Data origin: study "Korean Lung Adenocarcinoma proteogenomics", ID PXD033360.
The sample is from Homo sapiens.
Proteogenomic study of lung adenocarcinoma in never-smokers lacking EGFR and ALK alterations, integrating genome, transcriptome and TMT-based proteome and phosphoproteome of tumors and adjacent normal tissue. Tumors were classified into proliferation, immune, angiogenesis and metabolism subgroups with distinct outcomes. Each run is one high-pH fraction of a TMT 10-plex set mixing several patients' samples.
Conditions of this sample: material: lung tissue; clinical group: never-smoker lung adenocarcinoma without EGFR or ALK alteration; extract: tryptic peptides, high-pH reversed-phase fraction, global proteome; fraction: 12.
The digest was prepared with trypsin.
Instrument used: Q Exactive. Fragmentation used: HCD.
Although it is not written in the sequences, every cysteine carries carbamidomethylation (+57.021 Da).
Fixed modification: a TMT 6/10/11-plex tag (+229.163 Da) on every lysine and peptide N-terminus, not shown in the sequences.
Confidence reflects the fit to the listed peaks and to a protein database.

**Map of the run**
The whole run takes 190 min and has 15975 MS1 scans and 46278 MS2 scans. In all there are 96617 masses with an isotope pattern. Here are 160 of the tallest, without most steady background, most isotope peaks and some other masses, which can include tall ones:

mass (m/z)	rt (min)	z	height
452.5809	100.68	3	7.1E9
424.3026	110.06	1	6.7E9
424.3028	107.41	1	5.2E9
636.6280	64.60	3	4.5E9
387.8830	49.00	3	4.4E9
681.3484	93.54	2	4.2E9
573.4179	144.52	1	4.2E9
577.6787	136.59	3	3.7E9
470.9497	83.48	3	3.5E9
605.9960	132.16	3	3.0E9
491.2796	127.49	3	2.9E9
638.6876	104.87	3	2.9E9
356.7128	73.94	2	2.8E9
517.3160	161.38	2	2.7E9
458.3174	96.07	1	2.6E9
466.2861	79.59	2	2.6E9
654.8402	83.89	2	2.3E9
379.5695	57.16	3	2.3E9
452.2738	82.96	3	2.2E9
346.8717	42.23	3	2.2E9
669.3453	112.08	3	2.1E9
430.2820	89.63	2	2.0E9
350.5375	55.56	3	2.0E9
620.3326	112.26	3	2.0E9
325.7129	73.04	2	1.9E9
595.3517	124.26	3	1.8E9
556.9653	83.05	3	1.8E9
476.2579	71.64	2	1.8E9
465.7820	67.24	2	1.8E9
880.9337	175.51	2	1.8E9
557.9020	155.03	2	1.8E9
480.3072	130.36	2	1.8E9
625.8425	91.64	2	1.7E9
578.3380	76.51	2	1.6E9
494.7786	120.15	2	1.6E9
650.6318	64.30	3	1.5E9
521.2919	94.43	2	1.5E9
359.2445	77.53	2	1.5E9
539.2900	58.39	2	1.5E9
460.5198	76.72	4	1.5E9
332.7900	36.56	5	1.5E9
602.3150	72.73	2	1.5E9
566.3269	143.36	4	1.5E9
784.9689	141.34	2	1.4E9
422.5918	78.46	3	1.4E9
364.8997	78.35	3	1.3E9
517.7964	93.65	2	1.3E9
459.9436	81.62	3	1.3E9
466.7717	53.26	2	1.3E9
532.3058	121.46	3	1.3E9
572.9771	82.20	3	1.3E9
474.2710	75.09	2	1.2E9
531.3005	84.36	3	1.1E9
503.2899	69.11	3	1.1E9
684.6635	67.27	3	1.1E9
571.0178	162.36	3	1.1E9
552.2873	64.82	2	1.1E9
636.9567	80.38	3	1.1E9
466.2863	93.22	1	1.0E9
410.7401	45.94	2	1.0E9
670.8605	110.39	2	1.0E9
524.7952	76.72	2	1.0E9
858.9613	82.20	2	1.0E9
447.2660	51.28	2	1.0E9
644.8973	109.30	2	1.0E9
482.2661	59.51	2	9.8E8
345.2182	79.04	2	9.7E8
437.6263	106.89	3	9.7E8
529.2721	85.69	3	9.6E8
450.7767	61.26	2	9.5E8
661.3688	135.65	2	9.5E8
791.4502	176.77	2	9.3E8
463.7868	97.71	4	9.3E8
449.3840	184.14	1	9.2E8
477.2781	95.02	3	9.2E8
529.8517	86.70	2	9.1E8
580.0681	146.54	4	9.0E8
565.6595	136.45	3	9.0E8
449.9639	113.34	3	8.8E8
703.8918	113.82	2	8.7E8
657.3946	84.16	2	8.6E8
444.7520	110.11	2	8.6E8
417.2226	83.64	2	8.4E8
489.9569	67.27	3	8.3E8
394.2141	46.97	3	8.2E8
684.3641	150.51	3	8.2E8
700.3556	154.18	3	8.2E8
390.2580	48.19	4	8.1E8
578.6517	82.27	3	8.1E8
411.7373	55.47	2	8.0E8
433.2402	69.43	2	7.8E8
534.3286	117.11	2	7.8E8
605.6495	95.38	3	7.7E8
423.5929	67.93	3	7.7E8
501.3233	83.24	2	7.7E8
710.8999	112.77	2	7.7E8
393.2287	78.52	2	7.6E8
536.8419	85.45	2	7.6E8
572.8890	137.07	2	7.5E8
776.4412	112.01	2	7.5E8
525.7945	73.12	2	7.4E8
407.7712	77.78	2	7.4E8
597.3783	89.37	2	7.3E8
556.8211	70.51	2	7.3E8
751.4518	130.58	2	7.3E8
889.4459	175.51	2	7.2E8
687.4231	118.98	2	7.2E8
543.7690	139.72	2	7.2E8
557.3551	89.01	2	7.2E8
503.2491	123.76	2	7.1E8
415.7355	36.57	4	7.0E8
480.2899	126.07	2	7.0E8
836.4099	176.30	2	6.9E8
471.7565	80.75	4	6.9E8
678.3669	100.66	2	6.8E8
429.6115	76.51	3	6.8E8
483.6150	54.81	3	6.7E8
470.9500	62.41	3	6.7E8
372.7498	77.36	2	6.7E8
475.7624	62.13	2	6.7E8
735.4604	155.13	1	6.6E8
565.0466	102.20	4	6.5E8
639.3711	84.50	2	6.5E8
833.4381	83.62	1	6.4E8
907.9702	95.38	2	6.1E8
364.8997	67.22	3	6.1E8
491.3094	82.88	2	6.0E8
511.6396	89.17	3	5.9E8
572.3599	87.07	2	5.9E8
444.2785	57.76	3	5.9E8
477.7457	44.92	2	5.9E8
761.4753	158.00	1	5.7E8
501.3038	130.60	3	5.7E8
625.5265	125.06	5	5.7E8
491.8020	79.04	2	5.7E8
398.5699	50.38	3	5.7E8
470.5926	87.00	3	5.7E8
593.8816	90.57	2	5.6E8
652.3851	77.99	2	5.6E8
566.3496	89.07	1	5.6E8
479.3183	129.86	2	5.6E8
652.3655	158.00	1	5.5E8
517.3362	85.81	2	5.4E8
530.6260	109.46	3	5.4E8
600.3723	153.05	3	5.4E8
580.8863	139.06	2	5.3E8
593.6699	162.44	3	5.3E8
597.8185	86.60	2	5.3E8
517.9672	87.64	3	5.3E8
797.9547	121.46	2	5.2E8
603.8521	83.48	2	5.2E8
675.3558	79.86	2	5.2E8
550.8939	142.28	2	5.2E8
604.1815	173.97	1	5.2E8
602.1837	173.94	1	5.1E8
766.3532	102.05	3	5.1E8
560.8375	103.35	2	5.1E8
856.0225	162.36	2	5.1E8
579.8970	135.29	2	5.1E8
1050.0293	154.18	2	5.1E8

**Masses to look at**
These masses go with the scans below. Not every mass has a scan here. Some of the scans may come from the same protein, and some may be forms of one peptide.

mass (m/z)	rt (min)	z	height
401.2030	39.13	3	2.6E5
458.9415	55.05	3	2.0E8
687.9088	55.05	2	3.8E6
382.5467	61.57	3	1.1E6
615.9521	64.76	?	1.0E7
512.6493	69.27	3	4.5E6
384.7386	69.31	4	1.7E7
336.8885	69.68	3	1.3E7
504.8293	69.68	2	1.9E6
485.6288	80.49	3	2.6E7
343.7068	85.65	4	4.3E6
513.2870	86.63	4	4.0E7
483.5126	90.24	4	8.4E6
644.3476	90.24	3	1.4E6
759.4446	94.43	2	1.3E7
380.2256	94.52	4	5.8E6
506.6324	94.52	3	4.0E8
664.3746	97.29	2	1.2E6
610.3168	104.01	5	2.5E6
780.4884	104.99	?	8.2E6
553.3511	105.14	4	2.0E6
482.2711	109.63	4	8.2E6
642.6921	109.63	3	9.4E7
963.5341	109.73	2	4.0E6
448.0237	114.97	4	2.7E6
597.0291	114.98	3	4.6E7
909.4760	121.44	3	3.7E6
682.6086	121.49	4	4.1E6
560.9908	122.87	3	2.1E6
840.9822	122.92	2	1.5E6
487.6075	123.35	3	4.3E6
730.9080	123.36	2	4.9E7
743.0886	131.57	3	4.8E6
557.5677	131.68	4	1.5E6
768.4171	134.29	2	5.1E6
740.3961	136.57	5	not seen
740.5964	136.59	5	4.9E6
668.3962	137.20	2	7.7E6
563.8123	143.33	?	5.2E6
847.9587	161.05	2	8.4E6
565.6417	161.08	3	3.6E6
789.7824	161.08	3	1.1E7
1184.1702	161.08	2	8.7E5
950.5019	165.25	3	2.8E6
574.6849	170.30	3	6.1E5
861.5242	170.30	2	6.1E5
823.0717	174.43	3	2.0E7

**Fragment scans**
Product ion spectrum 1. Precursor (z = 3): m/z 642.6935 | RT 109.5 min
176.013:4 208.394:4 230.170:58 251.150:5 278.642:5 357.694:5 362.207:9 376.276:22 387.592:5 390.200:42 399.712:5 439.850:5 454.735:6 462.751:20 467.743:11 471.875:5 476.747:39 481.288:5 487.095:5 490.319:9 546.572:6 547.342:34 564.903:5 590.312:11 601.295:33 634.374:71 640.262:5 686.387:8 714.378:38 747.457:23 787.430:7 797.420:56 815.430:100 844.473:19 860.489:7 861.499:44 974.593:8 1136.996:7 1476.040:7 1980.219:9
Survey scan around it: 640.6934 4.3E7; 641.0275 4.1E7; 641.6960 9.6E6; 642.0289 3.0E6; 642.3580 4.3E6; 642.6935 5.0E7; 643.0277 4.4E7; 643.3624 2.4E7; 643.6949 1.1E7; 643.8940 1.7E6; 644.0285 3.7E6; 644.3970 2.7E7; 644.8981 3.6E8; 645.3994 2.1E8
Labelled peaks: y1 (376.276), y2 (490.319), y3 (547.342), y4 (634.374), y5 (747.457), y6 (861.499), y7 (974.593), b1 (390.200), b3 (601.295), b4 (714.378), b5 (815.430), b6(2+) (476.747), b8(2+) (590.312), y6-17 (844.473), b5-18 (797.420), b6-18(2+) (467.743), a1 (362.207), a4 (686.387), a5 (787.430), int HL (251.150), whole tag (230.170)
Best candidate: CPNLTHLNLSGNK
Estimated confidence: very strong, 99%
Source protein: Acidic leucine-rich nuclear phosphoprotein 32 family member A (ANP32A, P39687)

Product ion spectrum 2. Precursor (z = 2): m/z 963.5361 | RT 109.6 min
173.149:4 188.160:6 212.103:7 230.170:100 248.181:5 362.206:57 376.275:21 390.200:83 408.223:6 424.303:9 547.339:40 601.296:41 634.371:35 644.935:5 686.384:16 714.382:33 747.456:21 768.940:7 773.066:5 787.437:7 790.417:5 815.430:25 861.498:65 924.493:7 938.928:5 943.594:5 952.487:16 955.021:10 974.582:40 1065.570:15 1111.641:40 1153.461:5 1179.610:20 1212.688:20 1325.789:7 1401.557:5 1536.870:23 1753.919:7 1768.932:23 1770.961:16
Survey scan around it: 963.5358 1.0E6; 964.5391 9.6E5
Same neutral mass as scan 1, at another charge and at about the same time. Recurring here: that scan's b4, b5, y1, y3, y4, y5, y6 and y7.
Labelled peaks: y1 (376.275), y3 (547.339), y4 (634.371), y5 (747.456), y6 (861.498), y7 (974.582), y8 (1111.641), y9 (1212.688), y12 (1536.870), y12(2+) (768.940), b1 (390.200), b3 (601.296), b4 (714.382), b5 (815.430), b6 (952.487), b7 (1065.570), b8 (1179.610), a1 (362.206), a4 (686.384), a5 (787.437), a6 (924.493), parent-17(2+) (955.021), int PN (212.103), whole tag (230.170)
Best candidate: CPNLTHLNLSGNK
Estimated confidence: very strong, 99%
Source protein: Acidic leucine-rich nuclear phosphoprotein 32 family member A (ANP32A, P39687)

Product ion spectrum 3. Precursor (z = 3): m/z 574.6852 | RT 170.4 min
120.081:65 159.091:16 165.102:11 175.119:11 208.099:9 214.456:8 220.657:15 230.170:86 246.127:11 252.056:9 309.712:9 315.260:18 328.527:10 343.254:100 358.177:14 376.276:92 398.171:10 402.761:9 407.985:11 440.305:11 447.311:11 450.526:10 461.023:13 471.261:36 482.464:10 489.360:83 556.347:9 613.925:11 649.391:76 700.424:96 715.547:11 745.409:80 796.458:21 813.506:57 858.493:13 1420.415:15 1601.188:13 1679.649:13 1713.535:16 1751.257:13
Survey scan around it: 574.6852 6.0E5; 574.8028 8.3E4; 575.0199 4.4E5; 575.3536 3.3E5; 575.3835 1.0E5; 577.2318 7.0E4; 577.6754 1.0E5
Labelled peaks: y1 (376.276), y2 (489.360), y3 (649.391), y4 (796.458), b1 (343.254), b2 (440.305), b4 (700.424), b5 (813.506), a1 (315.260), int PPY (358.177), int PPYL (471.261), immonium F (120.081), whole tag (230.170)
Best candidate: LPPYLIFCIK
Estimated confidence: very strong, 99%
Source protein: Ubiquitin carboxyl-terminal hydrolase 39 (USP39, Q53GS9)

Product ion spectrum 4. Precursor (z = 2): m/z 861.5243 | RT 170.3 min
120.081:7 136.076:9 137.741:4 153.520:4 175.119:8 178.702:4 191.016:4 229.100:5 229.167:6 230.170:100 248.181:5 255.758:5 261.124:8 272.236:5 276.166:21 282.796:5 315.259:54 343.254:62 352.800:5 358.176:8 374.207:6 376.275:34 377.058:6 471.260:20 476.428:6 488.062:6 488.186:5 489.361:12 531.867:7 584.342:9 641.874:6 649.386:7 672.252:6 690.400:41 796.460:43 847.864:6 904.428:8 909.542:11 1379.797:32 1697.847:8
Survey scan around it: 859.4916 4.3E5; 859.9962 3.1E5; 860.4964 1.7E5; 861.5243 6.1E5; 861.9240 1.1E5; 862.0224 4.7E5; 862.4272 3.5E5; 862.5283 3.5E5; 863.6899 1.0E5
Same neutral mass as scan 3, at another charge and at about the same time. The peaks in common include scan 3's b1, y1, y2, y3 and y4.
Labelled peaks: y1 (376.275), y2 (489.361), y3 (649.386), y4 (796.460), y5 (909.542), y8(2+) (641.874), y9 (1379.797), y9(2+) (690.400), b1 (343.254), a1 (315.259), int PY (261.124), int PPY (358.176), int PYL (374.207), int PPYL (471.260), int PPYLI (584.342), immonium F (120.081), immonium Y (136.076), whole tag (230.170)
Best candidate: LPPYLIFCIK
Estimated confidence: very strong, 99%
Source protein: Ubiquitin carboxyl-terminal hydrolase 39 (USP39, Q53GS9)

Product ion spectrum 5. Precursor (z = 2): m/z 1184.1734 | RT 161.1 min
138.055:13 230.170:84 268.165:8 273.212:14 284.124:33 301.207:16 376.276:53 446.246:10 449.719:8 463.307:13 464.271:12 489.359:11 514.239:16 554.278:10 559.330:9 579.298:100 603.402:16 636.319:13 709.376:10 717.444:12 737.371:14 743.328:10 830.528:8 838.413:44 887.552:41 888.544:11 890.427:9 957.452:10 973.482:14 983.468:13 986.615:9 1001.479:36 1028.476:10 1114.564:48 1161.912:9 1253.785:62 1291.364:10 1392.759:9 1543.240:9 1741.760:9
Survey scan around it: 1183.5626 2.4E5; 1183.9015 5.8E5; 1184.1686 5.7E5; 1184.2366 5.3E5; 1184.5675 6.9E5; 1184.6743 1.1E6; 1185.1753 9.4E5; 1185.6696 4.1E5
Labelled peaks: y1 (376.276), y2 (489.359), y3 (603.402), y4 (717.444), y5 (830.528), y6 (887.552), y7 (986.615), y10 (1253.785), b1 (301.207), b2 (464.271), b3 (579.298), b4 (636.319), b5 (737.371), b6 (838.413), b7 (1001.479), b8 (1114.564), b7-18 (983.468), a1 (273.212), a5 (709.376), a7 (973.482), int LPG (268.165), whole tag (230.170)
Best candidate: AYDGTTYLPGIVGLNNIK
Estimated confidence: very strong, 99%
Source protein: Ubiquitin carboxyl-terminal hydrolase 39 (USP39, Q53GS9)

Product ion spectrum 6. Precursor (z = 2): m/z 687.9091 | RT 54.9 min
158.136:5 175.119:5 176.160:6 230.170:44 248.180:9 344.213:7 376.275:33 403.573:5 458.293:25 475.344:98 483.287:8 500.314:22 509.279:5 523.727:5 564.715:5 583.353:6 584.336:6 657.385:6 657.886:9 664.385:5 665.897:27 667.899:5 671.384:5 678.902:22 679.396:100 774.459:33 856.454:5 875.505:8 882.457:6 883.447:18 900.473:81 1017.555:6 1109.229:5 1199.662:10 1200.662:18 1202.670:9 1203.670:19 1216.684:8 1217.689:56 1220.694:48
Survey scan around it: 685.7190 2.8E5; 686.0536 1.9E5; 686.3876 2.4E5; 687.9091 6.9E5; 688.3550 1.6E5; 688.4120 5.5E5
Labelled peaks: y1 (376.275), y2 (475.344), y5 (774.459), y6 (875.505), b1 (344.213), b2 (500.314), b6 (900.473), b2-17 (483.287), b3-18 (583.353), b3-17 (584.336), b6-18 (882.457), b6-17 (883.447), parent-18(2+) (678.902), parent-17(2+) (679.396), whole tag (230.170)
Best candidate: NRTPSDVK
Estimated confidence: strong, 95%
Source protein: Acidic leucine-rich nuclear phosphoprotein 32 family member A (ANP32A, P39687) (or a close relative)

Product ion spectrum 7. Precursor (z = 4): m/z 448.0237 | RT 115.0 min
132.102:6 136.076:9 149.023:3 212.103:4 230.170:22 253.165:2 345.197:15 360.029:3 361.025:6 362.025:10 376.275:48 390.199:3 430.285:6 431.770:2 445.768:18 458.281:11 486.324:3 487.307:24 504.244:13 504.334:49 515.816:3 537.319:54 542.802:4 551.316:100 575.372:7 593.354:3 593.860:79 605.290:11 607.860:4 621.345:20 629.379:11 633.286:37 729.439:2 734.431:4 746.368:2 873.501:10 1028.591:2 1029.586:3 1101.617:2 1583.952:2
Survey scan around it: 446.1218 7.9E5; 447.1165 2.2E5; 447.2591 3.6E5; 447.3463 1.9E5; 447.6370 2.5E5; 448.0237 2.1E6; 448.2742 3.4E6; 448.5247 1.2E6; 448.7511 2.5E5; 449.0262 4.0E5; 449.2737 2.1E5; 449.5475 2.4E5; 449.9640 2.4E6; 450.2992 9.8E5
Labelled peaks: y1 (376.275), y2 (504.334), y3 (575.372), b1 (345.197), b2 (458.281), b3 (621.345), b4 (734.431), b5(2+) (445.768), b7 (1101.617), b7(2+) (551.316), b8(2+) (607.860), y2-18 (486.324), y2-17 (487.307), b5-17 (873.501), b7-17(2+) (542.802), a2 (430.285), a3 (593.354), int PN (212.103), immonium Y (136.076), whole tag (230.170)
Best candidate: DLYIRPNIAQK
Estimated confidence: very strong, 99%
Source protein: FACT complex subunit SPT16 (SUPT16H, Q9Y5B9)

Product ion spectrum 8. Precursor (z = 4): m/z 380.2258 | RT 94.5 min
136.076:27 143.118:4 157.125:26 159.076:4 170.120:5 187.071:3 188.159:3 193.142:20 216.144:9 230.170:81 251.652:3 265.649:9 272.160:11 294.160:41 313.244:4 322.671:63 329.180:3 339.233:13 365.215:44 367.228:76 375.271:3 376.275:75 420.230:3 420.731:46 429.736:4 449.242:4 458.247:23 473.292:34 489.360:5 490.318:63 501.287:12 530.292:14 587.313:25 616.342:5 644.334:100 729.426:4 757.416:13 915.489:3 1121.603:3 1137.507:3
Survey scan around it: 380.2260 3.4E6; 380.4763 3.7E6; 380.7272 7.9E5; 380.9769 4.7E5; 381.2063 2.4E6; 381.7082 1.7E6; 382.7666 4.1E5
Labelled peaks: y1 (376.275), y2 (490.318), b1 (367.228), b2 (530.292), b2(2+) (265.649), b3 (587.313), b3(2+) (294.160), b4 (644.334), b4(2+) (322.671), b5 (757.416), b6(2+) (429.736), b7 (915.489), b7(2+) (458.247), y2-17 (473.292), b6-18(2+) (420.731), b7-18(2+) (449.242), a1 (339.233), a4 (616.342), a5 (729.426), int TG (159.076), int GLT (272.160), int GGLT (329.180), immonium Y (136.076), whole tag (230.170)
Best candidate: HYGGLTGLNK
Estimated confidence: very strong, 99%
Source protein: Phosphoglycerate mutase 1 (PGAM1, P18669) (or a close relative)

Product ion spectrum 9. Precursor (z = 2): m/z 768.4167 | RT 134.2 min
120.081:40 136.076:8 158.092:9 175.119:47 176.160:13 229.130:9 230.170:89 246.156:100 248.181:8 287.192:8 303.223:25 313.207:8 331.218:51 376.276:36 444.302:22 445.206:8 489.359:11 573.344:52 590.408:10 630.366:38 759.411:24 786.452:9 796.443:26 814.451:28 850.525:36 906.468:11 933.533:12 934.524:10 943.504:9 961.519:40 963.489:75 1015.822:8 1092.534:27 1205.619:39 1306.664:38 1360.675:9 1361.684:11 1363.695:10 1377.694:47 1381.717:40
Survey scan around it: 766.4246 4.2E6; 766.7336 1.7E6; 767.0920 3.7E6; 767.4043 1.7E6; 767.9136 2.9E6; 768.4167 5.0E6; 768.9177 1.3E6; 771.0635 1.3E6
Labelled peaks: y1 (175.119), y2 (246.156), y8 (906.468), y9 (963.489), y10 (1092.534), y11 (1205.619), b1 (331.218), b2 (444.302), b3 (573.344), b4 (630.366), b6 (814.451), b7 (961.519), y1-17 (158.092), y2-17 (229.130), y4-17 (445.206), b6-18 (796.443), b7-18 (943.504), a1 (303.223), a6 (786.452), parent-18(2+) (759.411), immonium F (120.081), whole tag (230.170)
Best candidate: TLEGPSFLSEAR
Estimated confidence: very strong, 99%
Source protein: Inactive N-acetylated-alpha-linked acidic dipeptidase-like protein 2 (NAALADL2, Q58DX5)

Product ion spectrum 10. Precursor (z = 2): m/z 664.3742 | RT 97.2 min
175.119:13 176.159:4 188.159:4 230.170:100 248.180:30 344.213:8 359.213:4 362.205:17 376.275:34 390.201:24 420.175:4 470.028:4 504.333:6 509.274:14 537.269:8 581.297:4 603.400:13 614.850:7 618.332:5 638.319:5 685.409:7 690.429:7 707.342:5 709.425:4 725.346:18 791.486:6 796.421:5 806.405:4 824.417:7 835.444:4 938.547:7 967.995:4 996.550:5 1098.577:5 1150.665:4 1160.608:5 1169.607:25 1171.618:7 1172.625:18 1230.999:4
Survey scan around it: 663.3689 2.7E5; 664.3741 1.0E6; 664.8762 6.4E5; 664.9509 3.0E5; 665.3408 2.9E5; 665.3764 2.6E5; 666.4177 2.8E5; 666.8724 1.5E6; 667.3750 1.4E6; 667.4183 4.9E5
Labelled peaks: y1 (376.275), y2 (504.333), y3 (603.400), y4 (690.429), y5 (791.486), y6 (938.547), b1 (390.201), b2 (537.269), b3 (638.319), b4 (725.346), b5 (824.417), b4-18 (707.342), b5-18 (806.405), a1 (362.205), a2 (509.274), a5 (796.421), whole tag (230.170)
Best candidate: CFTSVQK
Estimated confidence: very strong, 99%
Source protein: Phosphoglycerate mutase 1 (PGAM1, P18669)

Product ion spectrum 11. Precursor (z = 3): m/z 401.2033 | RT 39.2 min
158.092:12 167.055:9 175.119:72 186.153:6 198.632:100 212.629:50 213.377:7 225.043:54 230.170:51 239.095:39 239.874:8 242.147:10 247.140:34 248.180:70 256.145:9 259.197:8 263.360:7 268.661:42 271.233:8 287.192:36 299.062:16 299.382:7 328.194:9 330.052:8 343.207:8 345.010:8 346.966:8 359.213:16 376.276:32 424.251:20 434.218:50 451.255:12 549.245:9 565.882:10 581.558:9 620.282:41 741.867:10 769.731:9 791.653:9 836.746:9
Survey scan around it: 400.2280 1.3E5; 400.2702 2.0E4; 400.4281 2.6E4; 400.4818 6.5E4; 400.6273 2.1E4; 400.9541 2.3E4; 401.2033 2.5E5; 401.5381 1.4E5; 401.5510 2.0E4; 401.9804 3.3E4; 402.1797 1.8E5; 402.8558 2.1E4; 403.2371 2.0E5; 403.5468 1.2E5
Labelled peaks: y1 (175.119), y3 (434.218), y4 (549.245), y5 (620.282), b1 (287.192), b2 (424.251), b2(2+) (212.629), b3(2+) (256.145), y1-17 (158.092), b3-18(2+) (247.140), a1 (259.197), whole tag (230.170)
Best candidate: GHSAADCVR
Estimated confidence: very strong, 99%
Source protein: Pleckstrin homology domain-containing family H member 2 (PLEKHH2, Q8IVE3)

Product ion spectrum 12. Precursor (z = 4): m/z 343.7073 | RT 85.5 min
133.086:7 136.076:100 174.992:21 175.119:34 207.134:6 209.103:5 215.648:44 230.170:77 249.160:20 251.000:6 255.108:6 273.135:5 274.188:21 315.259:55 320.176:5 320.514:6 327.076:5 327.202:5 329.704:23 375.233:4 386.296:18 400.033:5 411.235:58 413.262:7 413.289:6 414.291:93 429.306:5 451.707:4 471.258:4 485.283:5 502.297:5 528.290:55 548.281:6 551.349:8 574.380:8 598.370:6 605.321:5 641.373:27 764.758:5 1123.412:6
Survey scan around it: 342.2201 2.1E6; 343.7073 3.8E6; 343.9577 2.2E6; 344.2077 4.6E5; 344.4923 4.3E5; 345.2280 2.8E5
Labelled peaks: y1 (175.119), y2 (274.188), y3(2+) (215.648), y5(2+) (329.704), y6(2+) (411.235), y7(3+) (320.176), b2 (414.291), b3 (551.349), y3-17 (413.262), y3-17(2+) (207.134), y4-17 (528.290), y5-17 (641.373), a1 (315.259), a2 (386.296), int AH (209.103), int YIDR (548.281), immonium Y (136.076), whole tag (230.170)
Best candidate: LAHYIDRVR
Estimated confidence: very strong, 99%
Source protein: Lamin-B2 (LMNB2, Q03252)

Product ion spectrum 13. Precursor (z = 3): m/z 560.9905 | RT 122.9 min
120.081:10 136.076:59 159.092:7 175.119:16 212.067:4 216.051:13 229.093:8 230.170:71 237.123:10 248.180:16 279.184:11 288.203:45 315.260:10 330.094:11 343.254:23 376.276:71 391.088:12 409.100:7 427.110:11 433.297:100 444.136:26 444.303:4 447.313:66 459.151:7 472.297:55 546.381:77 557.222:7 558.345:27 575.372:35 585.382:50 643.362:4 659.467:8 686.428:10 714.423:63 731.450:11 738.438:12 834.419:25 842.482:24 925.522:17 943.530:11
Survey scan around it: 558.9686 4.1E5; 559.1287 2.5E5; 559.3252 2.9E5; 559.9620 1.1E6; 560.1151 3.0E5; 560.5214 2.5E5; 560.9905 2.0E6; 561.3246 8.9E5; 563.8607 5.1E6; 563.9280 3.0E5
Labelled peaks: y1 (376.276), y2 (447.313), y3 (575.372), y4 (738.438), b1 (343.254), b2 (472.297), b3 (585.382), b4 (714.423), b5 (842.482), b6 (943.530), y3-17 (558.345), b6-18 (925.522), a1 (315.260), a2 (444.303), a4 (686.428), immonium Y (136.076), whole tag (230.170)
Best candidate: LELEQTYQAK
Estimated confidence: very strong, 99%
Source protein: Lamin-B2 (LMNB2, Q03252)

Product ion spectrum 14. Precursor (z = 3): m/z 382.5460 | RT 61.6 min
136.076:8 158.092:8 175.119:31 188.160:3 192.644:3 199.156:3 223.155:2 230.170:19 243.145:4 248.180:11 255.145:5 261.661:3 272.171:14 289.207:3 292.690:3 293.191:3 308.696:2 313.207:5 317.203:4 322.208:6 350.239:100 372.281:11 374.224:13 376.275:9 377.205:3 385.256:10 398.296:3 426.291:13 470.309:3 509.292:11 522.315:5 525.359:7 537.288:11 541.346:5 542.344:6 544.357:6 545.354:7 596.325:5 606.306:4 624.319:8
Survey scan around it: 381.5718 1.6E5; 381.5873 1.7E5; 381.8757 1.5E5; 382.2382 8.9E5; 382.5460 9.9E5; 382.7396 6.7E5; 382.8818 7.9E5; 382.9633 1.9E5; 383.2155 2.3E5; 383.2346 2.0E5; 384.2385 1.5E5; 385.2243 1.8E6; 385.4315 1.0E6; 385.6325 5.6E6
Labelled peaks: y1 (175.119), y2 (272.171), y3 (385.256), y4 (522.315), y4(2+) (261.661), b1 (317.203), b2 (374.224), b3 (537.288), b4 (624.319), y1-17 (158.092), y2-17 (255.145), b4-18 (606.306), a1 (289.207), a3 (509.292), a4 (596.325), immonium Y (136.076), whole tag (230.170)
Best candidate: SGYSHLPR
Estimated confidence: very strong, 99%
Source protein: Inactive rhomboid protein 2 (RHBDF2, Q6PJF5)

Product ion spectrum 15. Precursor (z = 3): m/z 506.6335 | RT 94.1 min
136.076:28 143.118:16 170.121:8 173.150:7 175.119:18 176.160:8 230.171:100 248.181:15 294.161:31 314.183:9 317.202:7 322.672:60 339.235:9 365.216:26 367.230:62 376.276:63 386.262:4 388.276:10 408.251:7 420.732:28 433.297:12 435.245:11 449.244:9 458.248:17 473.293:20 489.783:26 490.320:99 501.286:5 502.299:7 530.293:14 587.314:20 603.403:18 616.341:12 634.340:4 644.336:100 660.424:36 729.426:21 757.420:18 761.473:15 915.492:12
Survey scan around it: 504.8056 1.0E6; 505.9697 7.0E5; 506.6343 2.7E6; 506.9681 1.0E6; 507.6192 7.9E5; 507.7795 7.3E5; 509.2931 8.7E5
Same neutral mass as scan 8, at another charge and at about the same time. The peaks in common include that scan's b3(2+), b4, b4(2+), b5, b7, b7(2+), y1 and y2.
Labelled peaks: y1 (376.276), y2 (490.320), y3 (603.403), y4 (660.424), y5 (761.473), b1 (367.230), b2 (530.293), b3 (587.314), b3(2+) (294.161), b4 (644.336), b4(2+) (322.672), b5 (757.420), b7 (915.492), b7(2+) (458.248), y2-17 (473.293), b6-18(2+) (420.732), b7-18(2+) (449.244), a1 (339.235), a2 (502.299), a4 (616.341), a5 (729.426), immonium Y (136.076), whole tag (230.171)
Best candidate: HYGGLTGLNK
Estimated confidence: very strong, 99%
Source protein: Phosphoglycerate mutase 1 (PGAM1, P18669) (or a close relative)

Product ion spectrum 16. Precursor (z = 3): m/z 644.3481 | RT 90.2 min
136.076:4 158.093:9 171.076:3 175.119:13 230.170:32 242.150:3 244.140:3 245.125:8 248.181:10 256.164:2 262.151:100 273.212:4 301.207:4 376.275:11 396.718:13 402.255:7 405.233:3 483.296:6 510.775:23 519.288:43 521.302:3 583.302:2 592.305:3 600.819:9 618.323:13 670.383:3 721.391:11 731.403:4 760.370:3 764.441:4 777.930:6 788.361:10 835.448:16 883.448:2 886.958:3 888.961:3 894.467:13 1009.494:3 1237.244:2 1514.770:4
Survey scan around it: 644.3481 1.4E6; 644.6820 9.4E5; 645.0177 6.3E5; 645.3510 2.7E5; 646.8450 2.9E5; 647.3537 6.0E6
Labelled peaks: y1 (175.119), y2 (262.151), y6 (618.323), y7 (731.403), y8 (894.467), y9 (1009.494), b1 (301.207), b2 (402.255), b6(2+) (405.233), b8(2+) (519.288), b9(2+) (600.819), b12(2+) (721.391), b13(2+) (777.930), b14(2+) (835.448), y1-17 (158.093), y2-18 (244.140), y2-17 (245.125), b3-18 (521.302), b6-17(2+) (396.718), b8-17(2+) (510.775), b9-17(2+) (592.305), a1 (273.212), int IAG (242.150), immonium Y (136.076), whole tag (230.170)
Best candidate: ATHGGRIDYIAGLDSR
Estimated confidence: very strong, 99%
Source protein: Adenine phosphoribosyltransferase (APRT, P07741)

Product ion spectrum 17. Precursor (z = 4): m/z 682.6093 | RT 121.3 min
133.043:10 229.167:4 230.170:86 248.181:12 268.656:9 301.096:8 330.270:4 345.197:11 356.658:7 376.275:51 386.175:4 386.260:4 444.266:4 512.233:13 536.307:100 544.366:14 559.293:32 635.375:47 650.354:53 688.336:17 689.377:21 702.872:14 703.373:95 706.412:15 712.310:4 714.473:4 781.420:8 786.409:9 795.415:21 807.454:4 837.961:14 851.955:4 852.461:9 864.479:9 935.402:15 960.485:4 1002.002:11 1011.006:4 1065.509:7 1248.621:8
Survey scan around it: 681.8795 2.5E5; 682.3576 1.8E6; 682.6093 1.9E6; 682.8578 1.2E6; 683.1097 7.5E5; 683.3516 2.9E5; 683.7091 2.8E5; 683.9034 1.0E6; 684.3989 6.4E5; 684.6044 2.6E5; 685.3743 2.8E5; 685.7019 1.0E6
Labelled peaks: y1 (376.275), y2 (536.307), y2(2+) (268.656), y3 (635.375), y4 (706.412), y5 (807.454), y6 (864.479), b1 (345.197), b2 (444.266), b3 (559.293), b4 (688.336), b6 (935.402), b8(2+) (703.373), b10(2+) (795.415), b11(2+) (851.955), b13(2+) (960.485), b14(2+) (1011.006), b10-18(2+) (786.409), b14-18(2+) (1002.002), immonium C(cam) (133.043), whole tag (230.170), b11(2+) isotope (852.461)
Best candidate: DVDECSLKPSICGTAVCK at M+1
Estimated confidence: very strong, 99%
Source protein: Vitamin K-dependent protein S (PROS1, P07225)

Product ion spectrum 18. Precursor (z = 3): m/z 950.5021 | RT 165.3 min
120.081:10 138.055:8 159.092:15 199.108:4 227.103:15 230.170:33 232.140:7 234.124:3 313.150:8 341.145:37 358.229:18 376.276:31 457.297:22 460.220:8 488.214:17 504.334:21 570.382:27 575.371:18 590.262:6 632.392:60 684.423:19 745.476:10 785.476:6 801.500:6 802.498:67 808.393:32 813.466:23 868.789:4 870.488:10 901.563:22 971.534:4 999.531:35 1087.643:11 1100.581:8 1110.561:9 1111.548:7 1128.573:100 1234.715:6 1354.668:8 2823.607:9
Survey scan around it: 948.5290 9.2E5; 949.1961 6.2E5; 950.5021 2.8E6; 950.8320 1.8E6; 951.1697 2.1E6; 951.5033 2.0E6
Labelled peaks: y1 (376.276), y2 (504.334), y3 (575.371), y4 (632.392), y5 (745.476), y6 (802.498), y7 (901.563), y8 (1087.643), y9 (1234.715), b1 (358.229), b2 (457.297), b3 (570.382), b4 (684.423), b5 (813.466), b6 (870.488), b7 (999.531), b8 (1128.573), b10 (1354.668), y6-17 (785.476), b8-18 (1110.561), b8-17 (1111.548), a7 (971.534), a8 (1100.581), int EP-28 (199.108), int EP (227.103), int PEN (341.145), int PENF (488.214), immonium F (120.081), immonium W (159.092), whole tag (230.170)
Best candidate: QVINEGEEPENFFWVGIGAQK
Estimated confidence: very strong, 99%
Source protein: Protein flightless-1 homolog (FLII, Q13045)

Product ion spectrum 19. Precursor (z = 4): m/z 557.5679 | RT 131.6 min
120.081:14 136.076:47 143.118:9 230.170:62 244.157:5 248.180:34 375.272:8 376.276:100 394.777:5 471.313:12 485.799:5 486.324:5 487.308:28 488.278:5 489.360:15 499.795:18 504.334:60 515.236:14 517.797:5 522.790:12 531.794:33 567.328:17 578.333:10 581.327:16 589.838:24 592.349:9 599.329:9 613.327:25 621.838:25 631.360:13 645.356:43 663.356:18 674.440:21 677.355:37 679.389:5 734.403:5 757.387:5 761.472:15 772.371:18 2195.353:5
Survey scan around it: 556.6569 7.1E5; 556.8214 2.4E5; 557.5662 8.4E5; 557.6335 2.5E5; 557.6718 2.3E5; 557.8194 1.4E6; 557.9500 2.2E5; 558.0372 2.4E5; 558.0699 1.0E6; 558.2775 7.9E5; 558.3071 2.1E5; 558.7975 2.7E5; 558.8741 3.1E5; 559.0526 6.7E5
Labelled peaks: y1 (376.276), y2 (504.334), y4 (674.440), y5 (761.472), b6(2+) (488.278), b7(2+) (531.794), b8(2+) (613.327), b9(2+) (677.355), y2-18 (486.324), y2-17 (487.308), y2-17(2+) (244.157), b7-18(2+) (522.790), immonium Y (136.076), whole tag (230.170)
Best candidate: M[Oxidation]RLESLSYQLSGLQK
Estimated confidence: very strong, 99%
Source protein: Lamin-B2 (LMNB2, Q03252)

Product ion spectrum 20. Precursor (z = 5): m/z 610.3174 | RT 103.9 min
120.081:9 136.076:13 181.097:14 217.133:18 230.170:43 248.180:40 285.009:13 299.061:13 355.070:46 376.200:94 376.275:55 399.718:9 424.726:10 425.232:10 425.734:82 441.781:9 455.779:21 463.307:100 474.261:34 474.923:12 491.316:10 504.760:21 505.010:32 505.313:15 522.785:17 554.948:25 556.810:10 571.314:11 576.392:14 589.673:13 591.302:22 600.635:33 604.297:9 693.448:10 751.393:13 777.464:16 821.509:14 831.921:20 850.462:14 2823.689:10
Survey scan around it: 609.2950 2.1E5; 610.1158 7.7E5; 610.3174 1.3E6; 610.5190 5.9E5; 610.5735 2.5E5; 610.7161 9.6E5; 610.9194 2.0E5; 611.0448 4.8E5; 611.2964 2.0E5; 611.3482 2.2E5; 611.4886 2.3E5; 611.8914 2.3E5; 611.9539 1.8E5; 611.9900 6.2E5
Labelled peaks: y1 (376.275), y2 (463.307), y3 (576.392), y5 (777.464), y12(2+) (831.921), y12(3+) (554.948), b4 (751.393), b4(2+) (376.200), b5 (850.462), b5(2+) (425.734), b6(2+) (474.261), b7(2+) (522.785), b8(2+) (571.314), immonium F (120.081), immonium Y (136.076), whole tag (230.170)
Best candidate: RSYDVPPPPM[Oxidation]EPDHPFYSNISK
Estimated confidence: strong, 90%
Source protein: Phosphoglycerate mutase 1 (PGAM1, P18669) (or a close relative)

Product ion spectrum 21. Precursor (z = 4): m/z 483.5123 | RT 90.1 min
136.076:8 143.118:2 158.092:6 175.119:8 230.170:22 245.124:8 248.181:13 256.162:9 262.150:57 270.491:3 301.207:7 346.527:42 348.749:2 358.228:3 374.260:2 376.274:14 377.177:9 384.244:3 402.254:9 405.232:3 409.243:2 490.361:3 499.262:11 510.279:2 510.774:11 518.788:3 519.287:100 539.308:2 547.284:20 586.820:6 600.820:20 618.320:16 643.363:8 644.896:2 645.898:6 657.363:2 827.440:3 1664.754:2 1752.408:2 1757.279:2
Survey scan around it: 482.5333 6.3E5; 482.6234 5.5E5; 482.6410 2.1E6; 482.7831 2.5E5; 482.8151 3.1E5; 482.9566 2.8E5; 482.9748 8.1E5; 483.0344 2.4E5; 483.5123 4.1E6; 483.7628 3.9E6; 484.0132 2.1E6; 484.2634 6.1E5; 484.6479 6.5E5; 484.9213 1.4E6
Same neutral mass as scan 16, at another charge and at about the same time. The peaks in common include that scan's b1, b2, b6(2+), b8(2+), b9(2+), y1, y2 and y6.
Labelled peaks: y1 (175.119), y2 (262.150), y3 (377.177), y5 (547.284), y6 (618.320), b1 (301.207), b2 (402.254), b3 (539.308), b6(2+) (405.232), b6(3+) (270.491), b8(2+) (519.287), b8(3+) (346.527), b9(2+) (600.820), b10(2+) (657.363), y1-17 (158.092), y2-17 (245.124), b2-18 (384.244), b8-18(2+) (510.279), b8-17(2+) (510.774), a2 (374.260), immonium Y (136.076), whole tag (230.170)
Best candidate: ATHGGRIDYIAGLDSR
Estimated confidence: very strong, 99%
Source protein: Adenine phosphoribosyltransferase (APRT, P07741)

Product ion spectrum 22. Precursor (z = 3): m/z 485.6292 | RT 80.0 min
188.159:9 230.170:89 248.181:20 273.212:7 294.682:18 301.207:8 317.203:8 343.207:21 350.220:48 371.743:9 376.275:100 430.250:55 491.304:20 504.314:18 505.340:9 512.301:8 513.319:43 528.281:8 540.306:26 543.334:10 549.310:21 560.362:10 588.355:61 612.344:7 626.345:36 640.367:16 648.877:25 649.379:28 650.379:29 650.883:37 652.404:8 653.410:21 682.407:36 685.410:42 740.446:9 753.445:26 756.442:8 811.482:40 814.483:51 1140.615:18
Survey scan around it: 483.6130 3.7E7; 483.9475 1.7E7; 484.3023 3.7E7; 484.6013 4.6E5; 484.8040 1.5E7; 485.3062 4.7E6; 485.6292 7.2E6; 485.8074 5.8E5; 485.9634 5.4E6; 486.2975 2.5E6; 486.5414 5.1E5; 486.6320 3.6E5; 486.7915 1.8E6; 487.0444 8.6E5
Labelled peaks: y1 (376.275), y2 (491.304), y3 (588.355), y3(2+) (294.682), y4 (685.410), y4(2+) (343.207), y5 (756.442), y7(2+) (513.319), b1 (301.207), b2 (430.250), b3 (543.334), b4(2+) (350.220), b8(2+) (540.306), y7-18(2+) (504.314), b4-17 (682.407), b5-17 (753.445), a1 (273.212), whole tag (230.170)
Best candidate: AELRAPPDK
Estimated confidence: very strong, 99%
Source protein: Prenylcysteine oxidase 1 (PCYOX1, Q9UHG3)

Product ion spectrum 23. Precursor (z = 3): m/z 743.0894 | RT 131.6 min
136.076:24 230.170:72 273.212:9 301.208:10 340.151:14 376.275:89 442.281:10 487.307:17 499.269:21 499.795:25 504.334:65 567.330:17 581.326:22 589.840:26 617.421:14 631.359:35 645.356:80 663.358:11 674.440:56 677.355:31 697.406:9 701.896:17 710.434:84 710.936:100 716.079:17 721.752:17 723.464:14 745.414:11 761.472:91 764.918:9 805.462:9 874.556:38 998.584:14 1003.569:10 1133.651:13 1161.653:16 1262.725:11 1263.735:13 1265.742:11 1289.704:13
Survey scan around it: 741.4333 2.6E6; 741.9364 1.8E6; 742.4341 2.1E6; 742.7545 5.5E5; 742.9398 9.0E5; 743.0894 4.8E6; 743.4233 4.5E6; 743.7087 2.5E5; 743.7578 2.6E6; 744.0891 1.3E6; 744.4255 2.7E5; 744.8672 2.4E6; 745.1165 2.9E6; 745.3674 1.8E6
The same neutral mass as scan 19, in a different charge state and at about the same time. The peaks in common include scan 19's b9(2+), y1, y2, y4 and y5.
Labelled peaks: y1 (376.275), y2 (504.334), y3 (617.421), y4 (674.440), y5 (761.472), y6 (874.556), b9(2+) (677.355), y2-17 (487.307), b7-64 (998.584), b8-64 (1161.653), b9-64 (1289.704), parent-64(3+) (721.752), immonium Y (136.076), whole tag (230.170)
Best candidate: M[Oxidation]RLESLSYQLSGLQK
Estimated confidence: strong, 90%
Source protein: Lamin-B2 (LMNB2, Q03252)

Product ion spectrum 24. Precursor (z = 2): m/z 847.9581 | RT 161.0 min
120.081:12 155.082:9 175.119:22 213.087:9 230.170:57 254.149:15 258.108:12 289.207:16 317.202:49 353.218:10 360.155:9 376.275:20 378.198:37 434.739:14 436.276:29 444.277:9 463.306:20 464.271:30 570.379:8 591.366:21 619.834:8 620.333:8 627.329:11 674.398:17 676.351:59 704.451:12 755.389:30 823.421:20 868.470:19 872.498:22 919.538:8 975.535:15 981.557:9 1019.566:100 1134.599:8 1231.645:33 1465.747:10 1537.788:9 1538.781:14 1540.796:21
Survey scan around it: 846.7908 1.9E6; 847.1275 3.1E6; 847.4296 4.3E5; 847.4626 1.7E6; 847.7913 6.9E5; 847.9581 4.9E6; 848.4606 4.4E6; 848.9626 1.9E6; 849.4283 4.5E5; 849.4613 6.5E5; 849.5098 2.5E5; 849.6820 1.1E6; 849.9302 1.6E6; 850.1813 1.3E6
Labelled peaks: y1 (175.119), y6 (674.398), y8 (872.498), y9 (1019.566), y10 (1134.599), y11 (1231.645), b1 (317.202), b2 (464.271), b4 (676.351), b5 (823.421), a1 (289.207), a2 (436.276), int PG (155.082), int PD (213.087), int PGV (254.149), int PGVV (353.218), int FPD (360.155), immonium F (120.081), whole tag (230.170)
Best candidate: SFPDFPTPGVVFR
Estimated confidence: very strong, 99%
Source protein: Adenine phosphoribosyltransferase (APRT, P07741)

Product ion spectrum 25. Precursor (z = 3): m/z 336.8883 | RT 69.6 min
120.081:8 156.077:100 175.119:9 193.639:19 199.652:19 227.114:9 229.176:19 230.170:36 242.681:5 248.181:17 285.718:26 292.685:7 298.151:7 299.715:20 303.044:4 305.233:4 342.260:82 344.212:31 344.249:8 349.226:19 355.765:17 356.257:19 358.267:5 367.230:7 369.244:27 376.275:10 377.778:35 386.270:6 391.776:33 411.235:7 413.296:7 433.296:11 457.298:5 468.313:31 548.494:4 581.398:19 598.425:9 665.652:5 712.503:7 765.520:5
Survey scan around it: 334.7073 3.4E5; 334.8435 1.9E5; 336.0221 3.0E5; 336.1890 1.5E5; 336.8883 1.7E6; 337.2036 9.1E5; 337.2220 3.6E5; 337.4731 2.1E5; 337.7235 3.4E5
Labelled peaks: y1 (156.077), y2 (227.114), y3 (298.151), y4 (411.235), b1 (386.270), b1(2+) (193.639), b3 (598.425), b3(2+) (299.715), b4(2+) (356.257), b5(2+) (391.776), b2-17 (468.313), b3-17 (581.398), b5-17 (765.520), whole tag (230.170)
Best candidate: RVLIAAH
Estimated confidence: very strong, 98%
Source protein: Phosphoglycerate mutase 1 (PGAM1, P18669) (or a close relative)

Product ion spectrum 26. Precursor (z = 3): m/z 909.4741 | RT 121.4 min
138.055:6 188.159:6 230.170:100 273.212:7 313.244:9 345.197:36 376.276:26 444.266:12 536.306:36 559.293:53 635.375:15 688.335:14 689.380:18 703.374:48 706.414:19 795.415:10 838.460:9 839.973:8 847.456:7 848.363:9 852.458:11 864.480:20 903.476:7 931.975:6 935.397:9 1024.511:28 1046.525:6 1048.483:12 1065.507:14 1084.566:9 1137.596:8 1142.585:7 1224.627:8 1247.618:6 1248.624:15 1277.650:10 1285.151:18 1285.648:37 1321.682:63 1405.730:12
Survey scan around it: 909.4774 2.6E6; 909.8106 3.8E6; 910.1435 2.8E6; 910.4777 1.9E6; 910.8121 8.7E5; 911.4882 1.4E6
Labelled peaks: y1 (376.276), y2 (536.306), y3 (635.375), y4 (706.414), y6 (864.480), y7 (1024.511), y8 (1137.596), y9 (1224.627), y10 (1321.682), y11(2+) (839.973), y15(2+) (1084.566), b1 (345.197), b2 (444.266), b3 (559.293), b4 (688.335), b5 (848.363), b6 (935.397), b7 (1048.483), b8 (1405.730), b8(2+) (703.374), b10(2+) (795.415), b12(2+) (931.975), b15(2+) (1046.525), y4-17 (689.380), y6-17 (847.456), parent-18(3+) (903.476), whole tag (230.170)
Best candidate: DVDECSLKPSICGTAVCK
Estimated confidence: very strong, 99%
Source protein: Vitamin K-dependent protein S (PROS1, P07225)

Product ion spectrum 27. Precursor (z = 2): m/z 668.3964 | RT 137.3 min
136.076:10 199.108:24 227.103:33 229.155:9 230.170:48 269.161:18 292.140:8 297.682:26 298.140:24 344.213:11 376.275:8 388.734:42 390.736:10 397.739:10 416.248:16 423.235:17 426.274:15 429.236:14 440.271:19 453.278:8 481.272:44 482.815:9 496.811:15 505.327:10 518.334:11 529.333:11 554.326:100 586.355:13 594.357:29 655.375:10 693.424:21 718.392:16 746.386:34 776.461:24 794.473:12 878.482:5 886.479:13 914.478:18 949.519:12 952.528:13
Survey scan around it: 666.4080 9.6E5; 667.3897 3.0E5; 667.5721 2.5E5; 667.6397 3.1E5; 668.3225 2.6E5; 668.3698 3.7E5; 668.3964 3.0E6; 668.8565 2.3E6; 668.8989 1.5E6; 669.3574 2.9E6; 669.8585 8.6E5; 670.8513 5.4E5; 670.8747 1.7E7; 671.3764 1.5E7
Labelled peaks: y4 (429.236), b1 (344.213), b2 (481.272), b3 (594.357), b4 (693.424), b5 (794.473), b5(2+) (397.739), b5-18 (776.461), b5-18(2+) (388.734), a2 (453.278), int PEA (298.140), whole tag (230.170)
Best candidate: NHLVTLPEAI
Estimated confidence: very strong, 99%
Source protein: Protein flightless-1 homolog (FLII, Q13045)

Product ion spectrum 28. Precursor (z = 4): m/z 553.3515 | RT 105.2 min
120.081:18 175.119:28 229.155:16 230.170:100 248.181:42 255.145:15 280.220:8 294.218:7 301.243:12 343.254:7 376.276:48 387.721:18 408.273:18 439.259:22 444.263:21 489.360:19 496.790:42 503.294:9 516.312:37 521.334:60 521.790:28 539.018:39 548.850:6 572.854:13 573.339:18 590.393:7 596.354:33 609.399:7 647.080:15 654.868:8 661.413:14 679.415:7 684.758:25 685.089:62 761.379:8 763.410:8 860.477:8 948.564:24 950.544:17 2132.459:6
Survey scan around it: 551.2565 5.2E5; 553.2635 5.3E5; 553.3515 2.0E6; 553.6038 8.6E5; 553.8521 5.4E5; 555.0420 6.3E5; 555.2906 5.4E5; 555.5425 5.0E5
Labelled peaks: y1 (175.119), y5 (596.354), y8(2+) (590.393), b1(2+) (294.218), b3(2+) (408.273), b5(2+) (516.312), b6(2+) (572.854), b8(3+) (539.018), b11(3+) (647.080), y2-17 (255.145), parent-18(4+) (548.850), whole tag (230.170)
Best candidate: KVESELIKPINPR
Estimated confidence: strong, 90%
Source protein: Vitamin K-dependent protein S (PROS1, P07225)

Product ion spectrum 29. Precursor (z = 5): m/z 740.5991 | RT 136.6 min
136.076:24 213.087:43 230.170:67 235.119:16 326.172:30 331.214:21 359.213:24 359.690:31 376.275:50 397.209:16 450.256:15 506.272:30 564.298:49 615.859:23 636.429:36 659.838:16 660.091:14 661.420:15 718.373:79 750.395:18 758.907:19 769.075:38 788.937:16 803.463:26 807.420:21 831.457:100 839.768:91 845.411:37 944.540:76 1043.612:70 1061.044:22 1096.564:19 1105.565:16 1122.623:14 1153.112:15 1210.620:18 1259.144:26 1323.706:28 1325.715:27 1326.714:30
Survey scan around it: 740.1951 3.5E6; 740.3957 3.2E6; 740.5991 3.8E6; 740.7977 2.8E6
Labelled peaks: y1 (376.275), y3 (661.420), y3(2+) (331.214), y8(2+) (615.859), y12(2+) (758.907), y12(3+) (506.272), y17(2+) (1061.044), y18(2+) (1096.564), y19(2+) (1153.112), y19(3+) (769.075), y20(2+) (1210.620), y20(3+) (807.420), y21(2+) (1259.144), y21(3+) (839.768), b2 (450.256), b3 (564.298), b5 (718.373), b6 (831.457), b7 (944.540), b8 (1043.612), b13(2+) (788.937), y12-17(2+) (750.395), a6 (803.463), int PD (213.087), int HP (235.119), int PDL (326.172), int PDLA (397.209), immonium Y (136.076), whole tag (230.170)
Best candidate: GYNPGLLVHPDLAYLQAEGGGDRQLGDREK at M+2
Estimated confidence: very strong, 99%
Source protein: Nuclear factor NF-kappa-B p105 subunit (NFKB1, P19838)

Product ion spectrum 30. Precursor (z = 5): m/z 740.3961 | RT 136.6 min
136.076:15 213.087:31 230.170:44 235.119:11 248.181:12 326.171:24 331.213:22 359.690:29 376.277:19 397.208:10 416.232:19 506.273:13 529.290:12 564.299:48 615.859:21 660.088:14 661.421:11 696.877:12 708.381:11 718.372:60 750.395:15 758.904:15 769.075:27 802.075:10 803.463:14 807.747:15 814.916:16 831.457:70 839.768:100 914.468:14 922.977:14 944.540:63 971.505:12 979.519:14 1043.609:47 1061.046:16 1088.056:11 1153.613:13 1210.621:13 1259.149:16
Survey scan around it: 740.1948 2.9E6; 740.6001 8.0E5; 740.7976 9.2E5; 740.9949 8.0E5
Labelled peaks: y1 (376.277), y3 (661.421), y3(2+) (331.213), y8(2+) (615.859), y12(2+) (758.904), y12(3+) (506.273), y15(2+) (922.977), y16(2+) (979.519), y17(2+) (1061.046), y19(3+) (769.075), y20(2+) (1210.621), y21(2+) (1259.149), y21(3+) (839.768), b3 (564.299), b5 (718.372), b6 (831.457), b7 (944.540), b8 (1043.609), b11(2+) (696.877), y12-17(2+) (750.395), y13-17(2+) (814.916), y15-17(2+) (914.468), y18-17(2+) (1088.056), a6 (803.463), int PD (213.087), int HP (235.119), int PDL (326.171), int PDLA (397.208), immonium Y (136.076), whole tag (230.170)
Best candidate: GYNPGLLVHPDLAYLQAEGGGDRQLGDREK at M+1
Estimated confidence: very strong, 99%
Source protein: Nuclear factor NF-kappa-B p105 subunit (NFKB1, P19838)

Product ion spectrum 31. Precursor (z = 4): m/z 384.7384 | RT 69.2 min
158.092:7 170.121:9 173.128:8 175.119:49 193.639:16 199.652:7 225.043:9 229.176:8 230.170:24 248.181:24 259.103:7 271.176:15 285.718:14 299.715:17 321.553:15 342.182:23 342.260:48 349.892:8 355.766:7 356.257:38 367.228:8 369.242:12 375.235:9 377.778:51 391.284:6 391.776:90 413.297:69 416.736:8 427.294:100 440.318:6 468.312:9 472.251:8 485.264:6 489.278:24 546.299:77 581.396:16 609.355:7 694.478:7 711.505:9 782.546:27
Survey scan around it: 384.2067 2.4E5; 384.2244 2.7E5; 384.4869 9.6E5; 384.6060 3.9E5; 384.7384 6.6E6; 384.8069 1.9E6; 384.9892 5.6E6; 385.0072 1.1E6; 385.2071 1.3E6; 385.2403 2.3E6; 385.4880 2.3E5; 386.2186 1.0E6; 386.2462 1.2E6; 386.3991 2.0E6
Relative to scan 25, the neutral mass is about 527.28 Da heavier. The peaks in common include scan 25's b1(2+), b3(2+), b4(2+) and b5(2+).
Labelled peaks: y1 (175.119), y3 (375.235), y4 (489.278), y5 (546.299), y6(2+) (342.182), b1(2+) (193.639), b3(2+) (299.715), b4 (711.505), b4(2+) (356.257), b5 (782.546), b5(2+) (391.776), b6(2+) (427.294), b8(3+) (349.892), y1-17 (158.092), y2-17 (271.176), y4-17 (472.251), b2-17 (468.312), b3-17 (581.396), b4-17 (694.478), int GNS (259.103), whole tag (230.170)
Best candidate: RVLIAAHGNSLR
Estimated confidence: very strong, 99%
Source protein: Phosphoglycerate mutase 1 (PGAM1, P18669) (or a close relative)

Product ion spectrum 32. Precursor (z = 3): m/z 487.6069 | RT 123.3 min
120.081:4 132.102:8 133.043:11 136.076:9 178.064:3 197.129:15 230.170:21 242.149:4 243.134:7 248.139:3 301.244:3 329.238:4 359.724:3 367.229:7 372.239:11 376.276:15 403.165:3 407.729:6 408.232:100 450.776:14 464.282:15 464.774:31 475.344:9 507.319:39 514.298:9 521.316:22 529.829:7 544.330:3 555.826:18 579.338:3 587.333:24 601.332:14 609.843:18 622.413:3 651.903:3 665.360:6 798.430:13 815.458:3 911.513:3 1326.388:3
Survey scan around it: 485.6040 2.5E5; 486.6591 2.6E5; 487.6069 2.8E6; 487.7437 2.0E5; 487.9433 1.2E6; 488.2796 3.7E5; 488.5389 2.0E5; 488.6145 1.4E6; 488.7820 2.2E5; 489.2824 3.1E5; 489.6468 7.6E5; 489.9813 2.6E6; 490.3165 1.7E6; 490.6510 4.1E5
Labelled peaks: y1 (132.102), b1 (329.238), b3 (544.330), b5 (815.458), b5(2+) (408.232), b6(2+) (464.774), b7(2+) (521.316), b8(2+) (601.332), b9(2+) (665.360), y2-18 (242.149), y2-17 (243.134), y3-17 (403.165), b5-17 (798.430), b6-17 (911.513), a1 (301.244), immonium C(cam) (133.043), whole tag (230.170)
Best candidate: VTNRDIICQI
Estimated confidence: very strong, 99%
Source protein: Large ribosomal subunit protein uL18 (RPL5, P46777)

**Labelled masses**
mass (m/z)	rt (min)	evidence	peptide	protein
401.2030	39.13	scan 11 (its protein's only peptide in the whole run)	GHSAADCVR	PLEKHH2 (rests on one peptide)
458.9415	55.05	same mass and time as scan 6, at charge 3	NRTPSDVK	ANP32A (or a close relative)
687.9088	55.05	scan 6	NRTPSDVK	ANP32A (or a close relative)
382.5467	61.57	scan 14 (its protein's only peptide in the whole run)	SGYSHLPR	RHBDF2 (rests on one peptide)
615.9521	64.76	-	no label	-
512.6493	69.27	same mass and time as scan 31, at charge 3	RVLIAAHGNSLR	PGAM1 (or a close relative)
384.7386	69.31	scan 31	RVLIAAHGNSLR	PGAM1 (or a close relative)
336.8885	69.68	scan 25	RVLIAAH	PGAM1 (or a close relative)
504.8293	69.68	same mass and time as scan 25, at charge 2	RVLIAAH	PGAM1 (or a close relative)
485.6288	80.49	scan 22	AELRAPPDK	PCYOX1
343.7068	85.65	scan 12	LAHYIDRVR	LMNB2
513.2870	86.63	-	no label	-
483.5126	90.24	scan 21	ATHGGRIDYIAGLDSR	APRT
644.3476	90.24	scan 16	ATHGGRIDYIAGLDSR	APRT
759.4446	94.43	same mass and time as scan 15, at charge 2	HYGGLTGLNK	PGAM1 (or a close relative)
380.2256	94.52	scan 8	HYGGLTGLNK	PGAM1 (or a close relative)
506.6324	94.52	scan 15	HYGGLTGLNK	PGAM1 (or a close relative)
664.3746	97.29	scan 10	CFTSVQK	PGAM1
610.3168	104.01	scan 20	RSYDVPPPPM[Oxidation]EPDHPFYSNISK	PGAM1 (or a close relative)
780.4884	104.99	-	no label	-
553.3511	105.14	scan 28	KVESELIKPINPR	PROS1
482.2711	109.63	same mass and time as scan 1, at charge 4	CPNLTHLNLSGNK	ANP32A
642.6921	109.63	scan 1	CPNLTHLNLSGNK	ANP32A
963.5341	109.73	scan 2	CPNLTHLNLSGNK	ANP32A
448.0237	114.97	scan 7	DLYIRPNIAQK	SUPT16H
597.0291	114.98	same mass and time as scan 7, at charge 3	DLYIRPNIAQK	SUPT16H
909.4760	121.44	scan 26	DVDECSLKPSICGTAVCK	PROS1
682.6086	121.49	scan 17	DVDECSLKPSICGTAVCK at M+1	PROS1
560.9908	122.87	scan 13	LELEQTYQAK	LMNB2
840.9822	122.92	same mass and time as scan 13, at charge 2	LELEQTYQAK	LMNB2
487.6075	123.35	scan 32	VTNRDIICQI	RPL5
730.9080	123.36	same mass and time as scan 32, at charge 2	VTNRDIICQI	RPL5
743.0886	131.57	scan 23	M[Oxidation]RLESLSYQLSGLQK	LMNB2
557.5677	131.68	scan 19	M[Oxidation]RLESLSYQLSGLQK	LMNB2
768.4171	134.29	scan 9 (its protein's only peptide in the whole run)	TLEGPSFLSEAR	NAALADL2 (rests on one peptide)
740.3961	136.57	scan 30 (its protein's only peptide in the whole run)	GYNPGLLVHPDLAYLQAEGGGDRQLGDREK at M+1	NFKB1 (rests on one peptide)
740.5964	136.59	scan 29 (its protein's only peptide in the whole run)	GYNPGLLVHPDLAYLQAEGGGDRQLGDREK at M+2	NFKB1 (rests on one peptide)
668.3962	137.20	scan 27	NHLVTLPEAI	FLII
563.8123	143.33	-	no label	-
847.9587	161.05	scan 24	SFPDFPTPGVVFR	APRT
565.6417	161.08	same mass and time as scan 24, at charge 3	SFPDFPTPGVVFR	APRT
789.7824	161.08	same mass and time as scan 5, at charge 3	AYDGTTYLPGIVGLNNIK	USP39
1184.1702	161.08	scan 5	AYDGTTYLPGIVGLNNIK	USP39
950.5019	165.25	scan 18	QVINEGEEPENFFWVGIGAQK	FLII
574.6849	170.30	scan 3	LPPYLIFCIK	USP39
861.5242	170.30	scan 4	LPPYLIFCIK	USP39
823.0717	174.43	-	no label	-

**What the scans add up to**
- Scans 1, 2 and 6: 2 peptides of Acidic leucine-rich nuclear phosphoprotein 32 family member A (ANP32A, P39687). These scans cover residues 13-20 and 87-99 of its 249 residues. 1 of the peptides could also come from a close relative.
- Scans 3, 4 and 5: 2 peptides of Ubiquitin carboxyl-terminal hydrolase 39 (USP39, Q53GS9). These scans cover residues 214-231 and 446-455 of its 565 residues.
- Scans 8, 10, 15, 20, 25 and 31: 5 peptides of Phosphoglycerate mutase 1 (PGAM1, P18669). These scans cover residues 55-61, 91-100, 117-138 and 180-191 of its 254 residues. 4 of the peptides could also come from a close relative.
- Scans 12, 13, 19 and 23: 3 peptides of Lamin-B2 (LMNB2, Q03252). These scans cover residues 57-65, 276-285 and 312-326 of its 620 residues.
- Scans 16, 21 and 24: 2 peptides of Adenine phosphoribosyltransferase (APRT, P07741). These scans cover residues 15-27 and 52-67 of its 180 residues.
- Scans 17, 26 and 28: 2 peptides of Vitamin K-dependent protein S (PROS1, P07225). These scans cover residues 201-218 and 433-445 of its 676 residues.
- Scans 18 and 27: 2 peptides of Protein flightless-1 homolog (FLII, Q13045). These scans cover residues 350-359 and 1132-1152 of its 1269 residues.